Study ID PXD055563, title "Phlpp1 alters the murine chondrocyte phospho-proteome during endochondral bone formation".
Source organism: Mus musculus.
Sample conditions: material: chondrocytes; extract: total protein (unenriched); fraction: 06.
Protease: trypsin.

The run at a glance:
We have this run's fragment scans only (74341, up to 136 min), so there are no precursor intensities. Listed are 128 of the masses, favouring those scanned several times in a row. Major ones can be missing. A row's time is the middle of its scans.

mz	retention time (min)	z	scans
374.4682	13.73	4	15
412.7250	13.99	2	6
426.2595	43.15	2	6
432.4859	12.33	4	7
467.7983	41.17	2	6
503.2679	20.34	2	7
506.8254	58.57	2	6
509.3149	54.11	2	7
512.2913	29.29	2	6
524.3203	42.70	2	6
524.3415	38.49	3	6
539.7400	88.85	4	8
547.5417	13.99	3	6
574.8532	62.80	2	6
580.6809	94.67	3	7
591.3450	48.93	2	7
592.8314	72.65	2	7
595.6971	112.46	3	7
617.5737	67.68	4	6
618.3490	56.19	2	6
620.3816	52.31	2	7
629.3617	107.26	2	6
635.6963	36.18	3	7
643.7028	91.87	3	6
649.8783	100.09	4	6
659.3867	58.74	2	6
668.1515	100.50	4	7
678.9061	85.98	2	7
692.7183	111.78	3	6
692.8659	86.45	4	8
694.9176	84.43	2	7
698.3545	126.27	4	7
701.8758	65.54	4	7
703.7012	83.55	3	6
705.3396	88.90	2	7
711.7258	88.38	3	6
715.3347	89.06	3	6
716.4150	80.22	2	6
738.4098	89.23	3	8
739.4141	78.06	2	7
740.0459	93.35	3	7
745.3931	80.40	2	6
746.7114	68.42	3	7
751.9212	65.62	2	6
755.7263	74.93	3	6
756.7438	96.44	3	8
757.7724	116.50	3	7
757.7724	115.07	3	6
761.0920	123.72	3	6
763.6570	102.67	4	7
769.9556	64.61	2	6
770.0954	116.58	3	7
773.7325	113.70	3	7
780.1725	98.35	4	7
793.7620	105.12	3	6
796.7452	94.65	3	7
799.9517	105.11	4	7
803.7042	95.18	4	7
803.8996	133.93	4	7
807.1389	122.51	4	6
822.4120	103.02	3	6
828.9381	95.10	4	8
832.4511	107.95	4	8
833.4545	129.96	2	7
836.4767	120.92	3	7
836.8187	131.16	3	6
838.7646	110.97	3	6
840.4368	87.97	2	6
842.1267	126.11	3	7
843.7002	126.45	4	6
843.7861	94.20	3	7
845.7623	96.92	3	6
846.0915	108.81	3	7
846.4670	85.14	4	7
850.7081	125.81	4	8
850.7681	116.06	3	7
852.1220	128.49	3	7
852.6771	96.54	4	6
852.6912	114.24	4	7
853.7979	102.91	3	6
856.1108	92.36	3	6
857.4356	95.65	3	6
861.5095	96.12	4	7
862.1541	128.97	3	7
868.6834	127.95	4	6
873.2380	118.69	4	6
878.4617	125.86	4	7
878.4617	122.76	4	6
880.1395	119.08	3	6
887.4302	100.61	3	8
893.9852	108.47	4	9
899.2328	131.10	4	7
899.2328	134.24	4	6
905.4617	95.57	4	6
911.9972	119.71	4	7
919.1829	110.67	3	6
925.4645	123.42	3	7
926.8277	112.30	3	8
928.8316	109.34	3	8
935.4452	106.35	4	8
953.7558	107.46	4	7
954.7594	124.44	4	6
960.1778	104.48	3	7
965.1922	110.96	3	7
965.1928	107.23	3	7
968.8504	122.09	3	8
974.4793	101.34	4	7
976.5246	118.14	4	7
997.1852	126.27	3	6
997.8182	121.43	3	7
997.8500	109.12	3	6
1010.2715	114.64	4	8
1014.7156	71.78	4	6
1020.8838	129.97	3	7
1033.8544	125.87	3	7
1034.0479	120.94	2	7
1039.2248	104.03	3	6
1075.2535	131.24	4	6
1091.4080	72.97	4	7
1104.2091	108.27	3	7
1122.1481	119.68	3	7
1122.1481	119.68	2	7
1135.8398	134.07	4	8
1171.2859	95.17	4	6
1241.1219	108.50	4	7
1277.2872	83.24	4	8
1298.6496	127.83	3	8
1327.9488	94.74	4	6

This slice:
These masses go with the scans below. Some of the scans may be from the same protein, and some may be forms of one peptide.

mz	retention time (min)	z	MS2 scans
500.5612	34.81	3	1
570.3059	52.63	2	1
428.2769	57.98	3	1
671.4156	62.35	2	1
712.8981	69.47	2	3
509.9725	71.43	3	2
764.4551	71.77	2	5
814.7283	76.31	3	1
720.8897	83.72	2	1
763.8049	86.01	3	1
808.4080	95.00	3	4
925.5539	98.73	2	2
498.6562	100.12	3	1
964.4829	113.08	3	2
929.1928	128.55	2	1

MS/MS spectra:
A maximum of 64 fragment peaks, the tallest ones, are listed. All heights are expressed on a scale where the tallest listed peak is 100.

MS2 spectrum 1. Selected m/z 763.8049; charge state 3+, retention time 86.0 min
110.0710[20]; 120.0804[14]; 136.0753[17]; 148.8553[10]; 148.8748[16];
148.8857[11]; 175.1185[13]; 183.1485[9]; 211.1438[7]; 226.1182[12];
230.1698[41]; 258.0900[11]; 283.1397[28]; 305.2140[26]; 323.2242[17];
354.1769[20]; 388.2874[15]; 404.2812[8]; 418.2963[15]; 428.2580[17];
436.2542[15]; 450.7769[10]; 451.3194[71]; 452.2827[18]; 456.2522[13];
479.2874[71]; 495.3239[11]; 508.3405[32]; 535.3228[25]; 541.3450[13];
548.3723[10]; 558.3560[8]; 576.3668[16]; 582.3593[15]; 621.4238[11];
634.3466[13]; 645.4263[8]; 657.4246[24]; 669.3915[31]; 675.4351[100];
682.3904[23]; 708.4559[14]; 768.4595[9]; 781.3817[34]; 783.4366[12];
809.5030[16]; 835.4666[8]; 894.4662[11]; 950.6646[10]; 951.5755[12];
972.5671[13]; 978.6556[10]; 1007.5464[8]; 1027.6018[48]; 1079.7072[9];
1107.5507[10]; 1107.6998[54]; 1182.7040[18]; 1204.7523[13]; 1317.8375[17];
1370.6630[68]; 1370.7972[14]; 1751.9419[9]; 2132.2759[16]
Top candidate: [TMTpro]-K[TMTpro]QLEPIYTSLGK[TMTpro], probability 99%
Protein: Protein disulfide-isomerase A4 (Pdia4, P08003)
Peak identities:
y1	451.3194
b4	1107.6998
y2	508.3405
tag ion	305.2140
y8	1182.7040
imm(Y)	136.0753
b6	1317.8375
y5	809.5030
y4	708.4559
b5	1204.7523
y6	972.5671
y3	621.4238
a3	950.6646
b3	978.6556
a4	1079.7072

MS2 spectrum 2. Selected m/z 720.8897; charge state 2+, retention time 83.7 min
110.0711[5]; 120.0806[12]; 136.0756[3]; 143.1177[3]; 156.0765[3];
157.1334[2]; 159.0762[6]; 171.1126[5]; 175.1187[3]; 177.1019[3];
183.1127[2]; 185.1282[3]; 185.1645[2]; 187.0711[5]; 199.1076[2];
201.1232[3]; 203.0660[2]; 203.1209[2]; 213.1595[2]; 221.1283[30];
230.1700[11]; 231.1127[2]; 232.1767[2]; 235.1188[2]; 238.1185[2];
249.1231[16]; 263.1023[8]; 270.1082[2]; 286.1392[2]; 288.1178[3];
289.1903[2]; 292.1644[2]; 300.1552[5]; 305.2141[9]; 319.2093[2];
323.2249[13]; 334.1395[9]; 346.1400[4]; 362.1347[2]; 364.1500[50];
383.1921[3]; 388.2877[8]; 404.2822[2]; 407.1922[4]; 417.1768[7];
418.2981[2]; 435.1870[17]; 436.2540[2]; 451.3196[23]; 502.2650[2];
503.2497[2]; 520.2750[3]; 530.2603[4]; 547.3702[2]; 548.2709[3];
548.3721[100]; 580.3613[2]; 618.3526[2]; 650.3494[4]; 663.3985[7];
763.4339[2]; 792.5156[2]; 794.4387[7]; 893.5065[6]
Top candidate: TFDAIVMDPK[TMTpro], probability 99%
Protein: Protein disulfide-isomerase A4 (Pdia4, P08003)
Peak identities:
y2	548.3721
b3	364.1500
a2	221.1283
y1	451.3196
b4	435.1870
b2	249.1231
imm(F)	120.0806
tag ion	305.2141
internal-FDA	334.1395
internal-FD	263.1023
b4-18	417.1768
y3	663.3985
y4	794.4387
internal-DA-28	159.0762
y5	893.5065
internal-DA	187.0711
internal-DAI	300.1552
a4	407.1922
b3-18	346.1400
b5-18	530.2603
b5	548.2709
a5	520.2750
internal-AI	185.1282
internal-AI-28	157.1334
internal-IV-28	185.1645
internal-IV	213.1595
b2-18	231.1127

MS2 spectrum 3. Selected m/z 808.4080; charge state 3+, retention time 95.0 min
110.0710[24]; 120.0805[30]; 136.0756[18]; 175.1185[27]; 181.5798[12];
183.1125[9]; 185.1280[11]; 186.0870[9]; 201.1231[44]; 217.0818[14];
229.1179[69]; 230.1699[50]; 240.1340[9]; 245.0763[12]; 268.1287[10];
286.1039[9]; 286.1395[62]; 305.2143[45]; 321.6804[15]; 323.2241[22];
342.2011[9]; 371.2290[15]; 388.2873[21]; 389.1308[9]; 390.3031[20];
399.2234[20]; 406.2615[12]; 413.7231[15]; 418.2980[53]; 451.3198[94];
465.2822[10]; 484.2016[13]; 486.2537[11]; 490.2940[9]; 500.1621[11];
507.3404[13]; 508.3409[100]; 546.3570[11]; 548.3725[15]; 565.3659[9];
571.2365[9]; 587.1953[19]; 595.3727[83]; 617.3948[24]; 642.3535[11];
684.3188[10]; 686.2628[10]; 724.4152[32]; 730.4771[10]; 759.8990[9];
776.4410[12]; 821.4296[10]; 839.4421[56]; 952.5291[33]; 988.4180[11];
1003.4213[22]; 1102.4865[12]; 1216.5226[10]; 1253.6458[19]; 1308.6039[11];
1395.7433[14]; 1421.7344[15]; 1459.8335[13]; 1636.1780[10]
Top candidate: DLGLSESGEDVNAAILDESGK[TMTpro], probability 99%
Protein: Protein disulfide-isomerase A4 (Pdia4, P08003)
Peak identities:
y2	508.3409
y1	451.3198
y3	595.3727
b2	229.1179
b3	286.1395
y5	839.4421
tag ion	305.2143
a2	201.1231
y6	952.5291
y4	724.4152
b10	1003.4213
b4	399.2234
a4	371.2290
internal-SE	217.0818
b11	1102.4865
internal-ED	245.0763
b5	486.2537
internal-AI	185.1280
y5-18	821.4296
b3-18	268.1287
b12	1216.5226
b7-18	684.3188
internal-SGED	389.1308
y12-17(2+)	759.8990
internal-ILD	342.2011
internal-NA	186.0870

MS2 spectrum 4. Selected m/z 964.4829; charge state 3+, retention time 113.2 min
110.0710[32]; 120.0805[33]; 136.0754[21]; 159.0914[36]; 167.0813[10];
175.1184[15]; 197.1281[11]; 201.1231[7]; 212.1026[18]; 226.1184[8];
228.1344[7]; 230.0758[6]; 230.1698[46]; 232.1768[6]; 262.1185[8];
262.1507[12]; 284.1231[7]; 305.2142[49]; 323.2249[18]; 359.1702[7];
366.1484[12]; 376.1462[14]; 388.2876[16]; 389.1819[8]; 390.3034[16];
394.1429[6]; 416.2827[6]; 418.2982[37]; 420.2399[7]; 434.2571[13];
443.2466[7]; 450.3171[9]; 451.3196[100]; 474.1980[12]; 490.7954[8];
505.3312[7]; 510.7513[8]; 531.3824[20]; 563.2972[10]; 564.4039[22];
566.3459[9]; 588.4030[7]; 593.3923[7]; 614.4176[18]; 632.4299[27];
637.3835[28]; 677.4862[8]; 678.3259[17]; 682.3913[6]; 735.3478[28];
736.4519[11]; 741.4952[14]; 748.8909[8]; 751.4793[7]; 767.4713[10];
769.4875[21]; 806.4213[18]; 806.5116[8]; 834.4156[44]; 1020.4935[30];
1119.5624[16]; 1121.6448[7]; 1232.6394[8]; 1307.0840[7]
Top candidate: [TMTpro]-EEN[Deamidated]GVWVLNDGNFDNFVADK[TMTpro], probability 99%
Protein: Protein disulfide-isomerase A4 (Pdia4, P08003)
Peak identities:
y1	451.3196
tag ion	305.2142
b5	834.4156
imm(W)	159.0914
imm(F)	120.0805
b6	1020.4935
y3	637.3835
b4	735.3478
a5	806.4213
b3	678.3259
b7	1119.5624
b1	434.2571
y4	736.4519
b2	563.2972
y2	566.3459
b8	1232.6394

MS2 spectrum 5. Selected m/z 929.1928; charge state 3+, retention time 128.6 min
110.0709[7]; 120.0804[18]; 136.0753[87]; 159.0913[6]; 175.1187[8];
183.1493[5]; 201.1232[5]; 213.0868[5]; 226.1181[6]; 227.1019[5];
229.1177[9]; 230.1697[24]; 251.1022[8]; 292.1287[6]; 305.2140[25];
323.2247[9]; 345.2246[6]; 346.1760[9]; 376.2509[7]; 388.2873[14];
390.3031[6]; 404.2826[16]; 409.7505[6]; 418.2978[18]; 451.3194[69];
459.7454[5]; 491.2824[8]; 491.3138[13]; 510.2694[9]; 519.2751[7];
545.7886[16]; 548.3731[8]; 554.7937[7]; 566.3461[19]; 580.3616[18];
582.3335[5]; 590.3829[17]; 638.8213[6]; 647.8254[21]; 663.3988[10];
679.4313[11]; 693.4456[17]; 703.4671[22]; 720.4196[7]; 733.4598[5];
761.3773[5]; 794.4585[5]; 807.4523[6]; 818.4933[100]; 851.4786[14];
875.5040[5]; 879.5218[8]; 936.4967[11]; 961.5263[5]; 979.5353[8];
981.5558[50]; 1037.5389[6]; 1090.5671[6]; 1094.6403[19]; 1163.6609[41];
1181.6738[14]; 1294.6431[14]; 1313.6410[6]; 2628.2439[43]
Top candidate: [TMTpro]-ASSLGSETAEGIVVVTTWIEK[TMTpro], probability 90%
Protein: RNA N(6)-adenosine-methyltransferase METTL16 (Mettl16, Q9CQG2)
Peak identities:
y1	451.3194
y7-17	1163.6609
tag ion	305.2140
y2	580.3616
y3	693.4456
b11	1294.6431
b7	936.4967
b4	663.3988
y4	879.5218
b5	720.4196
b1	376.2509
b6	807.4523
b9-18	1090.5671
imm(W)	159.0913
b8	1037.5389
y7-17(2+)	582.3335

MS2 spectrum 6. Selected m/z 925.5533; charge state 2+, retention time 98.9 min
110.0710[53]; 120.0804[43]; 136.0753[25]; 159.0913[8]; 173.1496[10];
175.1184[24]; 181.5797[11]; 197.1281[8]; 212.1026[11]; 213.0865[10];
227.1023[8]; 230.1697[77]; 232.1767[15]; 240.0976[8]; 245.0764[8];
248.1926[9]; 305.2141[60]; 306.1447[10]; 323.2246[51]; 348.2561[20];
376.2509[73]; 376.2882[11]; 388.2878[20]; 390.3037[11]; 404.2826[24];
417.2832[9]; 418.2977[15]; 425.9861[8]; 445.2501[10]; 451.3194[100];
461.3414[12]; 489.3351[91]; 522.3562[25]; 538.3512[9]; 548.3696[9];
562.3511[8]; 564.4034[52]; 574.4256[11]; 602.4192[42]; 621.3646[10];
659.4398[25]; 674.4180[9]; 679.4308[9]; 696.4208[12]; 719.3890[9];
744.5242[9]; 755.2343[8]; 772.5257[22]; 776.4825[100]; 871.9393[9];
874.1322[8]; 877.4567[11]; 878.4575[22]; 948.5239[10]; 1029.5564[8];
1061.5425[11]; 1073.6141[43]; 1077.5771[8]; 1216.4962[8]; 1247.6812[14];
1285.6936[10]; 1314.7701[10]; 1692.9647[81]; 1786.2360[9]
Top candidate: [TMTpro]-ALIGLEGDPDLK[TMTpro] isolated at M+1, probability 99%
Protein: General transcription factor 3C polypeptide 1 (Gtf3c1, Q8K284)
Peak identities:
y1	451.3194
y4	776.4825
b2	489.3351
b1	376.2509
tag ion	305.2141
y2	564.4034
b8	1073.6141
b3	602.4192
b4	659.4398
b5	772.5257
a1	348.2561
y9	1247.6812
a2	461.3414
a3	574.4256
b10	1285.6936
internal-DP	213.0865
y6	948.5239
a5	744.5242
y3	679.4308
y7	1077.5771

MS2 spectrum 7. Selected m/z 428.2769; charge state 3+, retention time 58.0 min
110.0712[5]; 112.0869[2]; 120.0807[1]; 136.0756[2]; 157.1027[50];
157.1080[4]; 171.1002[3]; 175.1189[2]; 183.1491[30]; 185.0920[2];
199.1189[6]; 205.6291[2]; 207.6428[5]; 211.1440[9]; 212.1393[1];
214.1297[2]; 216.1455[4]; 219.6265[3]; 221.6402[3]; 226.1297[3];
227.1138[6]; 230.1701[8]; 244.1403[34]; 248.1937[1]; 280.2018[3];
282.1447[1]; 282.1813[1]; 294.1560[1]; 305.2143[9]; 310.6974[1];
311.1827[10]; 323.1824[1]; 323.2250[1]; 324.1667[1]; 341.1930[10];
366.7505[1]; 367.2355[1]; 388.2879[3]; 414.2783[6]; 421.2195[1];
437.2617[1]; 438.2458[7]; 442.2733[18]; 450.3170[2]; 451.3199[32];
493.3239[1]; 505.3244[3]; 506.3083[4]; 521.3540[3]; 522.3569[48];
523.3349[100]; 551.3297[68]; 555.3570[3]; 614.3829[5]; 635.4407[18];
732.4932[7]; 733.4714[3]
Top candidate: RSPPIPLAK[TMTpro], probability 99%
Protein: Protein disulfide-isomerase A4 (Pdia4, P08003)
Peak identities:
a5	523.3349
b5	551.3297
y2	522.3569
b2	244.1403
y1	451.3199
internal-PI-28	183.1491
y3	635.4407
b3	341.1930
tag ion	305.2143
internal-PI	211.1440
y4	732.4932
b4	438.2458
b2-17	227.1138
a2	216.1455
b3(2+)	171.1002
b2-18	226.1297
b4(2+)	219.6265
internal-SP	185.0920
imm(R-17)	112.0869
internal-PLA	282.1813
b3-17	324.1667
internal-SPP	282.1447
y4(2+)	366.7505
b3-18	323.1824
b4-17	421.2195

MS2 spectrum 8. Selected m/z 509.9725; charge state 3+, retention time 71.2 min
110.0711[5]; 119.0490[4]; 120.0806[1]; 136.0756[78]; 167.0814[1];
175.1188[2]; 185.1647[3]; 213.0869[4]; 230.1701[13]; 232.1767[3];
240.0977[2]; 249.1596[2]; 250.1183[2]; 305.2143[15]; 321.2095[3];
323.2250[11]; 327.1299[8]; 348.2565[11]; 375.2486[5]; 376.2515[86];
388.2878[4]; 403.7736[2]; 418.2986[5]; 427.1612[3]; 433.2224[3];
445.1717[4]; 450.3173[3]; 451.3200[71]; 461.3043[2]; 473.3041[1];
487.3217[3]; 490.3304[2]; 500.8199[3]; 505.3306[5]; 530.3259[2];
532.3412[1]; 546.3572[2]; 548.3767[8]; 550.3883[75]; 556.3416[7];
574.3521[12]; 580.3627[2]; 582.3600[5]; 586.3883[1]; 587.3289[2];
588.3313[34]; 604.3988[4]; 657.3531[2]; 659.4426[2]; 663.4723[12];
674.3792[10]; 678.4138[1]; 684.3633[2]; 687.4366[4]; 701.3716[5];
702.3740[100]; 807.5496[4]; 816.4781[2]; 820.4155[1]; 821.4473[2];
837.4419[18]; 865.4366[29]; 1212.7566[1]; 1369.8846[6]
Top candidate: [TMTpro]-APDNYIVK[TMTpro], probability 99%
Protein: ATP-dependent RNA helicase DDX1 (Ddx1, Q91VR5)
Peak identities:
b4	702.3740
b1	376.2515
imm(Y)	136.0756
y2	550.3883
y1	451.3200
b3	588.3313
b5	865.4366
a5	837.4419
tag ion	305.2143
y3	663.4723
a1	348.2565
a4	674.3792
internal-PDN	327.1299
internal-PD	213.0869
b4-18	684.3633
b2	473.3041

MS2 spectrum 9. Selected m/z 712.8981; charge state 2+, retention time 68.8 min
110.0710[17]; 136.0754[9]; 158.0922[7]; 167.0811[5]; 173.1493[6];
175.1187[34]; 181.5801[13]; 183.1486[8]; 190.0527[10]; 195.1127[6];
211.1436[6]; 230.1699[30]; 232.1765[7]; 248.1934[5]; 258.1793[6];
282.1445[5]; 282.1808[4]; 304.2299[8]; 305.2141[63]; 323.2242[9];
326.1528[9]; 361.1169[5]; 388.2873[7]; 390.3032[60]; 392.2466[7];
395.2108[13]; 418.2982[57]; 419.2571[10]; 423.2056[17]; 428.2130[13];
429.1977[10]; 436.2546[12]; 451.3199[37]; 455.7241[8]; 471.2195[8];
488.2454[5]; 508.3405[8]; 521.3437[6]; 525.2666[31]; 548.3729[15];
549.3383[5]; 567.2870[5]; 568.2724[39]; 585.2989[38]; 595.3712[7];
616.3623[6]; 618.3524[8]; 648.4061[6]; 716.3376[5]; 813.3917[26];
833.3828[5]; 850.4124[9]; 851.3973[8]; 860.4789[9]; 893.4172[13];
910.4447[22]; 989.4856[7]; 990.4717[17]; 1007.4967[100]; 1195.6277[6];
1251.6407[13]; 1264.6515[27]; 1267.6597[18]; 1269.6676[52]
Top candidate: [TMTpro]-LPPPMPPSER, probability 99%
Protein: Calcium homeostasis endoplasmic reticulum protein (Cherp, Q8CGZ0)
Peak identities:
y9	1007.4967
tag ion	305.2141
a1	390.3032
b1	418.2982
y5-17	568.2724
y5	585.2989
y1	175.1187
y7	813.3917
y8	910.4447
y9-17	990.4717
internal-PPPM	423.2056
y8-17	893.4172
internal-PPM	326.1528
y4-17	471.2195
y8(2+)	455.7241
y1-17	158.0922
y9-18	989.4856
internal-PP	195.1127
y4	488.2454
y6	716.3376
internal-PPS	282.1445
y5-18	567.2870

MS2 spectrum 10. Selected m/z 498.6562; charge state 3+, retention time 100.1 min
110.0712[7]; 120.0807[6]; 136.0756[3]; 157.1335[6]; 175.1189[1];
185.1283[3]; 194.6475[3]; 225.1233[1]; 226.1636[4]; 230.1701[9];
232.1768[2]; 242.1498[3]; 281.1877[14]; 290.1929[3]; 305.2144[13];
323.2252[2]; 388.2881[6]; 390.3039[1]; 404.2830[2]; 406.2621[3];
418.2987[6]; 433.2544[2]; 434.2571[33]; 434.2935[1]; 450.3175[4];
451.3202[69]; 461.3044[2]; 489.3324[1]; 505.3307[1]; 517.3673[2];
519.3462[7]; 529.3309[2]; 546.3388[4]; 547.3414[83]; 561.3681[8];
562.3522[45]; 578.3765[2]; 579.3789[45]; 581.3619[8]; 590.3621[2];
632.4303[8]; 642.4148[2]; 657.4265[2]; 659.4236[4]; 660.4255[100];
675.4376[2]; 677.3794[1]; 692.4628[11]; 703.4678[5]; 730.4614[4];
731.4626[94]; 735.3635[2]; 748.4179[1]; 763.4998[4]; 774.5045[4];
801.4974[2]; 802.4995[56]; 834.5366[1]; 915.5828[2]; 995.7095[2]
Top candidate: [TMTpro]-ELLAALQK[TMTpro], probability 99%
Protein: Calcium homeostasis endoplasmic reticulum protein (Cherp, Q8CGZ0)
Peak identities:
b3	660.4255
b4	731.4626
b2	547.3414
y1	451.3202
b5	802.4995
y2-17	562.3522
y2	579.3789
b1	434.2571
tag ion	305.2144
y3	692.4628
a3	632.4303
y2-18	561.3681
a2	519.3462
internal-LA-28	157.1335
a4	703.4678
a5	774.5045
y1(2+)	226.1636
y4	763.4998
internal-LQ	242.1498
a1	406.2621
internal-LA	185.1283
y2(2+)	290.1929
b2-18	529.3309
b3-18	642.4148
b6	915.5828
y3-17	675.4376
y5	834.5366
y1-17	434.2935

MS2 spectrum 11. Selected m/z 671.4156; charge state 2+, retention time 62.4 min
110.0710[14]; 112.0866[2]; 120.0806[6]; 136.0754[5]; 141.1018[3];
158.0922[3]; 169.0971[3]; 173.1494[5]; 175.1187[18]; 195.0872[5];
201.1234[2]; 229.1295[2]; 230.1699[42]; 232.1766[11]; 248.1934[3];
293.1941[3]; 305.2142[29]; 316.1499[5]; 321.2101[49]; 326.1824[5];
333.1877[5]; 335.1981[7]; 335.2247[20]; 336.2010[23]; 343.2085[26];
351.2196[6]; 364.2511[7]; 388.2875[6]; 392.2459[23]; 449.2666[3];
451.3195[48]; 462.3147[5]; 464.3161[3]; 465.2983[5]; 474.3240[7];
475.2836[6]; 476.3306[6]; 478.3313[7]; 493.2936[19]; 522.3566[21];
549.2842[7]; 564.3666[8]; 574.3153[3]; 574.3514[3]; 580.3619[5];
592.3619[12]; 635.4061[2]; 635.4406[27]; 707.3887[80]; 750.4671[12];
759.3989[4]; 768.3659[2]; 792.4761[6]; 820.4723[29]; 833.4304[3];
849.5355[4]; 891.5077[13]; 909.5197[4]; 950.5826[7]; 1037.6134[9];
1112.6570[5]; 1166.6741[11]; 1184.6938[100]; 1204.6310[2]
Top candidate: [TMTpro]-STVDLAK[TMTpro], probability 99%
Protein: Zinc finger protein 330 (Znf330, Q922H9)
Peak identities:
b4	707.3887
y1	451.3195
tag ion	305.2142
b5	820.4723
y3	635.4406
b1	392.2459
y2	522.3566
b2	493.2936
b6	891.5077
b3	592.3619
y4	750.4671
a3	564.3666
y6	950.5826
a1	364.2511
a5	792.4761
b2-18	475.2836
a2	465.2983
internal-TVD	316.1499
y5	849.5355
b3-18	574.3514

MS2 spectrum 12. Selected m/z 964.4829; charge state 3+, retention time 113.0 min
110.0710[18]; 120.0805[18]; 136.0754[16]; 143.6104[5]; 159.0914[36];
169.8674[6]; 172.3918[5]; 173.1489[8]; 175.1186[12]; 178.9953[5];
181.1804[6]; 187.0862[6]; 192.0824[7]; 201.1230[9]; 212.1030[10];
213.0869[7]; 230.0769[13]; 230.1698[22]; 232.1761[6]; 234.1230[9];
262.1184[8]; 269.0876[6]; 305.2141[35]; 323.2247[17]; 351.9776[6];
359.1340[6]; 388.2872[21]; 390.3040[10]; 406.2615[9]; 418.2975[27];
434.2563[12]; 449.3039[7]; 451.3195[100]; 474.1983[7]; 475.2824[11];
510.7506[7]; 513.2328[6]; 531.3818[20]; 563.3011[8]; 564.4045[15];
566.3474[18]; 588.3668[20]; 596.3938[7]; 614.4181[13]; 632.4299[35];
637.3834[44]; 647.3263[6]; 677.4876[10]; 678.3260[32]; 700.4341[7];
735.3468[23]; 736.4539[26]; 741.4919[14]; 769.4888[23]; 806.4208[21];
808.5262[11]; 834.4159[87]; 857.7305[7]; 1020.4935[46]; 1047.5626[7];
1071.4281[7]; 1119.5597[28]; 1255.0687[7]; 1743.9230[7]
The same precursor as scan 4 and at about the same time. Shared peaks include that scan's b4, b5, b6, b7, y1, y2, y3 and y4.
Top candidate: [TMTpro]-EEN[Deamidated]GVWVLNDGNFDNFVADK[TMTpro], probability 99%
Protein: Protein disulfide-isomerase A4 (Pdia4, P08003)
Peak identities:
y1	451.3195
b5	834.4159
b6	1020.4935
y3	637.3834
imm(W)	159.0914
tag ion	305.2141
b3	678.3260
b7	1119.5597
y4	736.4539
b4	735.3468
a5	806.4208
imm(F)	120.0805
y2	566.3474
internal-ND	230.0769
b1	434.2563
a1	406.2615
internal-NF-28	234.1230
internal-NF	262.1184
b2	563.3011

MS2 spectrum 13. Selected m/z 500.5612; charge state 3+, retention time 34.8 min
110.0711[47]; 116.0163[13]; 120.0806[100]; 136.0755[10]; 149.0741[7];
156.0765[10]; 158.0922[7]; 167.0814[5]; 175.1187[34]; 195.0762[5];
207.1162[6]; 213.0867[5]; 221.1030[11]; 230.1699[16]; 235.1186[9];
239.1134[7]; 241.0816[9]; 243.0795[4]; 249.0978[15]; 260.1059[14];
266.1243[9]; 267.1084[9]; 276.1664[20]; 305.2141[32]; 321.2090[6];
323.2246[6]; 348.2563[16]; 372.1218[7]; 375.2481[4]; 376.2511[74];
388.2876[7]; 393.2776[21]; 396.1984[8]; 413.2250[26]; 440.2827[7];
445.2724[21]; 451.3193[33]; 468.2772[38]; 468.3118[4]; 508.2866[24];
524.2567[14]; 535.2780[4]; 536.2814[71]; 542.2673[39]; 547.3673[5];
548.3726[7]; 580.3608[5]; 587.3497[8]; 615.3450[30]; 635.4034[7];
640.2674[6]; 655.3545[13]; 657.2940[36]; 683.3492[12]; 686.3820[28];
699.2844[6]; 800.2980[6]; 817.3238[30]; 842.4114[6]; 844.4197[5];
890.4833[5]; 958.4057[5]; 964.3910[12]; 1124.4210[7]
Top candidate: [TMTpro]-AC[Carbamidomethyl]FC[Carbamidomethyl]DEHTR, probability 99%
Protein: Zinc finger protein 330 (Znf330, Q922H9)
Peak identities:
imm(F)	120.0806
b1	376.2511
b2	536.2814
imm(H)	110.0711
y4	542.2673
y5	657.2940
y1	175.1187
tag ion	305.2141
y6	817.3238
y3	413.2250
a2	508.2866
y2	276.1664
a1	348.2563
internal-EH-18	249.0978
y4-18	524.2567
a3	655.3545
b3	683.3492
y7	964.3910
internal-HT-18	221.1030
internal-EH	267.1084
y3-17	396.1984
y8	1124.4210
y1-17	158.0922
internal-HT	239.1134
y3(2+)	207.1162
y6-17	800.2980
y5-17	640.2674
b5	958.4057

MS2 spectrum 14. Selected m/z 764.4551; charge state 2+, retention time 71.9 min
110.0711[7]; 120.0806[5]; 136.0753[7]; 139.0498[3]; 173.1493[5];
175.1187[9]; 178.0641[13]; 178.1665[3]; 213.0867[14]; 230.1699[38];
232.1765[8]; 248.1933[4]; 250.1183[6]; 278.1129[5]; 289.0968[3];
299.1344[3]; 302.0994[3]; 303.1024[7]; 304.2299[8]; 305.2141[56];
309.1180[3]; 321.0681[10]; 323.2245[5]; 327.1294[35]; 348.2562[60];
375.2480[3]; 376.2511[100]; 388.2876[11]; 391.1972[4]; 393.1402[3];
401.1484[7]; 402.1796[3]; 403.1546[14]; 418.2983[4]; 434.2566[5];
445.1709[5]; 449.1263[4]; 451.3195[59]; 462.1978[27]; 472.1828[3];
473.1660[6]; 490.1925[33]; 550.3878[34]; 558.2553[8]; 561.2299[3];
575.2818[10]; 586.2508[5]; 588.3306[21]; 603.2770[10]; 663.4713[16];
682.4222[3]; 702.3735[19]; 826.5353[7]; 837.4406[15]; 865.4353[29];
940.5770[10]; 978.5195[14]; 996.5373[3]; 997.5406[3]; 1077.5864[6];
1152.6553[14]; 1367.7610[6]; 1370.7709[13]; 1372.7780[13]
Same neutral mass as scan 8, in a different charge state. The peaks in common include scan 8's b1, b3, b4, b5, y1, y2 and y3.
Top candidate: [TMTpro]-APDNYIVK[TMTpro], probability 99%
Protein: ATP-dependent RNA helicase DDX1 (Ddx1, Q91VR5)
Peak identities:
b1	376.2511
a1	348.2562
y1	451.3195
tag ion	305.2141
internal-PDN	327.1294
y2	550.3878
internal-PDNY	490.1925
b5	865.4353
b3	588.3306
b4	702.3735
y3	663.4713
a5	837.4406
y7	1152.6553
b6	978.5195
internal-PD	213.0867
y5	940.5770
internal-PDNYI	603.2770
y4	826.5353
imm(Y)	136.0753
b7	1077.5864
internal-NY-28	250.1183
internal-NY	278.1129
internal-NYI	391.1972
internal-DNY	393.1402

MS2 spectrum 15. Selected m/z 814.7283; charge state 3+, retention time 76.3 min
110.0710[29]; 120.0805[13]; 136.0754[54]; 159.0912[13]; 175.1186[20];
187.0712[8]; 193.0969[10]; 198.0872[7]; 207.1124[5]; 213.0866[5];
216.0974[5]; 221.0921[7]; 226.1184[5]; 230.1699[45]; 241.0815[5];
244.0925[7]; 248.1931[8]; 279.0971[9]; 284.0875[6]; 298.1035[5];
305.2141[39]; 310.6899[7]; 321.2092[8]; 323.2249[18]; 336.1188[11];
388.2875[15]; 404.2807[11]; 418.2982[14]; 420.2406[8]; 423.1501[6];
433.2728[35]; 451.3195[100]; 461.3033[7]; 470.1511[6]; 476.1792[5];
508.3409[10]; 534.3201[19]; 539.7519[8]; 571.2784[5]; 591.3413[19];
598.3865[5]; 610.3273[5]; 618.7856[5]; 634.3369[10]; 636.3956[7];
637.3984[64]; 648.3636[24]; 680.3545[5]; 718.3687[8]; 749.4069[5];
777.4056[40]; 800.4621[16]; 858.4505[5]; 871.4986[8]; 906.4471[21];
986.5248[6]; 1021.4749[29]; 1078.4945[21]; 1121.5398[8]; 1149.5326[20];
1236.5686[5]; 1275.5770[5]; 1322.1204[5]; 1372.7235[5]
Top candidate: [TMTpro]-QTGGEEDGASGYDAYWK[TMTpro], probability 99%
Protein: Zinc finger protein 330 (Znf330, Q922H9)
Peak identities:
y1	451.3195
y2	637.3984
imm(Y)	136.0754
b5	777.4056
tag ion	305.2141
b1	433.2728
b7	1021.4749
b4	648.3636
b8	1078.4945
b6	906.4471
b9	1149.5326
b2	534.3201
b3	591.3413
y3	800.4621
imm(W)	159.0912
internal-GYD	336.1188
internal-GY-28	193.0969
internal-YD	279.0971
internal-GE	187.0712
y4	871.4986
a9	1121.5398
internal-GY	221.0921
internal-TGG-18	198.0872
internal-GGE	244.0925
y2-17(2+)	310.6899
y5	986.5248
internal-SGYD	423.1501
b11-18	1275.5770
internal-TGG	216.0974
a5	749.4069
b10	1236.5686

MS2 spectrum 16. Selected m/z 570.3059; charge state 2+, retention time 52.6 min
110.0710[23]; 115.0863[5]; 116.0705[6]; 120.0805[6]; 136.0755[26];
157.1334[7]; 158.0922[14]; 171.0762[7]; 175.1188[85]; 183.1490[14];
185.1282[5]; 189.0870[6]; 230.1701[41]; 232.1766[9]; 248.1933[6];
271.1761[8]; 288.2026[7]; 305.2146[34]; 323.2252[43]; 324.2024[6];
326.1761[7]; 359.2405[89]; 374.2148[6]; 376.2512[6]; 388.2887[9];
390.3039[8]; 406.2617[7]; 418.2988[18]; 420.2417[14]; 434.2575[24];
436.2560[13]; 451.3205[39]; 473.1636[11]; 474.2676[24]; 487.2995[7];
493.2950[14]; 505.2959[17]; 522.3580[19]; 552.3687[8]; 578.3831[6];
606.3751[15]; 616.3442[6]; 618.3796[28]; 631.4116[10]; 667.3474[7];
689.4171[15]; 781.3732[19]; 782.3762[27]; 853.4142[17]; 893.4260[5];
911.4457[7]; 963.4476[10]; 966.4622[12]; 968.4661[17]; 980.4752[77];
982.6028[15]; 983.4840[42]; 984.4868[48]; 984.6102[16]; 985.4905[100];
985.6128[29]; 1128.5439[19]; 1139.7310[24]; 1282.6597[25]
Top candidate: [TMTpro]-MTEDALR, probability 99%
Protein: Transcriptional repressor p66-beta (Gatad2b, Q8VHR5)
Peak identities:
y3	359.2405
y1	175.1188
tag ion	305.2146
y4	474.2676
b4	781.3732
y1-17	158.0922
b1	436.2560
y2-17	271.1761
y2	288.2026

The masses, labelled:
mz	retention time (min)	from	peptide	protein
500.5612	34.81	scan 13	[TMTpro]-AC[Carbamidomethyl]FC[Carbamidomethyl]DEHTR	Znf330
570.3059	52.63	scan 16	[TMTpro]-MTEDALR	Gatad2b
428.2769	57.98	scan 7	RSPPIPLAK[TMTpro]	Pdia4
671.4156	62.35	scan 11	[TMTpro]-STVDLAK[TMTpro]	Znf330
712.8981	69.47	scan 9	[TMTpro]-LPPPMPPSER	Cherp
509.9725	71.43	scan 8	[TMTpro]-APDNYIVK[TMTpro]	Ddx1
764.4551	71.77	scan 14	[TMTpro]-APDNYIVK[TMTpro]	Ddx1
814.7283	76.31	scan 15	[TMTpro]-QTGGEEDGASGYDAYWK[TMTpro]	Znf330
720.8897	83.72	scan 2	TFDAIVMDPK[TMTpro]	Pdia4
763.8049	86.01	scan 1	[TMTpro]-K[TMTpro]QLEPIYTSLGK[TMTpro]	Pdia4
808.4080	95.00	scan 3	DLGLSESGEDVNAAILDESGK[TMTpro]	Pdia4
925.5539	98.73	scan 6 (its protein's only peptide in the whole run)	[TMTpro]-ALIGLEGDPDLK[TMTpro] isolated at M+1	Gtf3c1 (rests on one peptide)
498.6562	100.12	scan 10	[TMTpro]-ELLAALQK[TMTpro]	Cherp
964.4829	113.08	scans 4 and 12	[TMTpro]-EEN[Deamidated]GVWVLNDGNFDNFVADK[TMTpro]	Pdia4
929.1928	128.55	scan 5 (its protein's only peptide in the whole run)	[TMTpro]-ASSLGSETAEGIVVVTTWIEK[TMTpro]	Mettl16 (rests on one peptide)

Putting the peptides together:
- Scans 1, 2, 3, 4, 7 and 12: 5 peptides of Protein disulfide-isomerase A4 (Pdia4, P08003). These scans cover residues 53-72, 219-227, 457-477, 527-536 and 552-563 of its 638 residues.
- Scans 9 and 10: 2 peptides of Calcium homeostasis endoplasmic reticulum protein (Cherp, Q8CGZ0). These scans cover residues 232-239 and 685-694 of its 936 residues.
- Scans 11, 13 and 15: 3 peptides of Zinc finger protein 330 (Znf330, Q922H9). These scans cover residues 27-33, 191-199 and 238-254 of its 316 residues.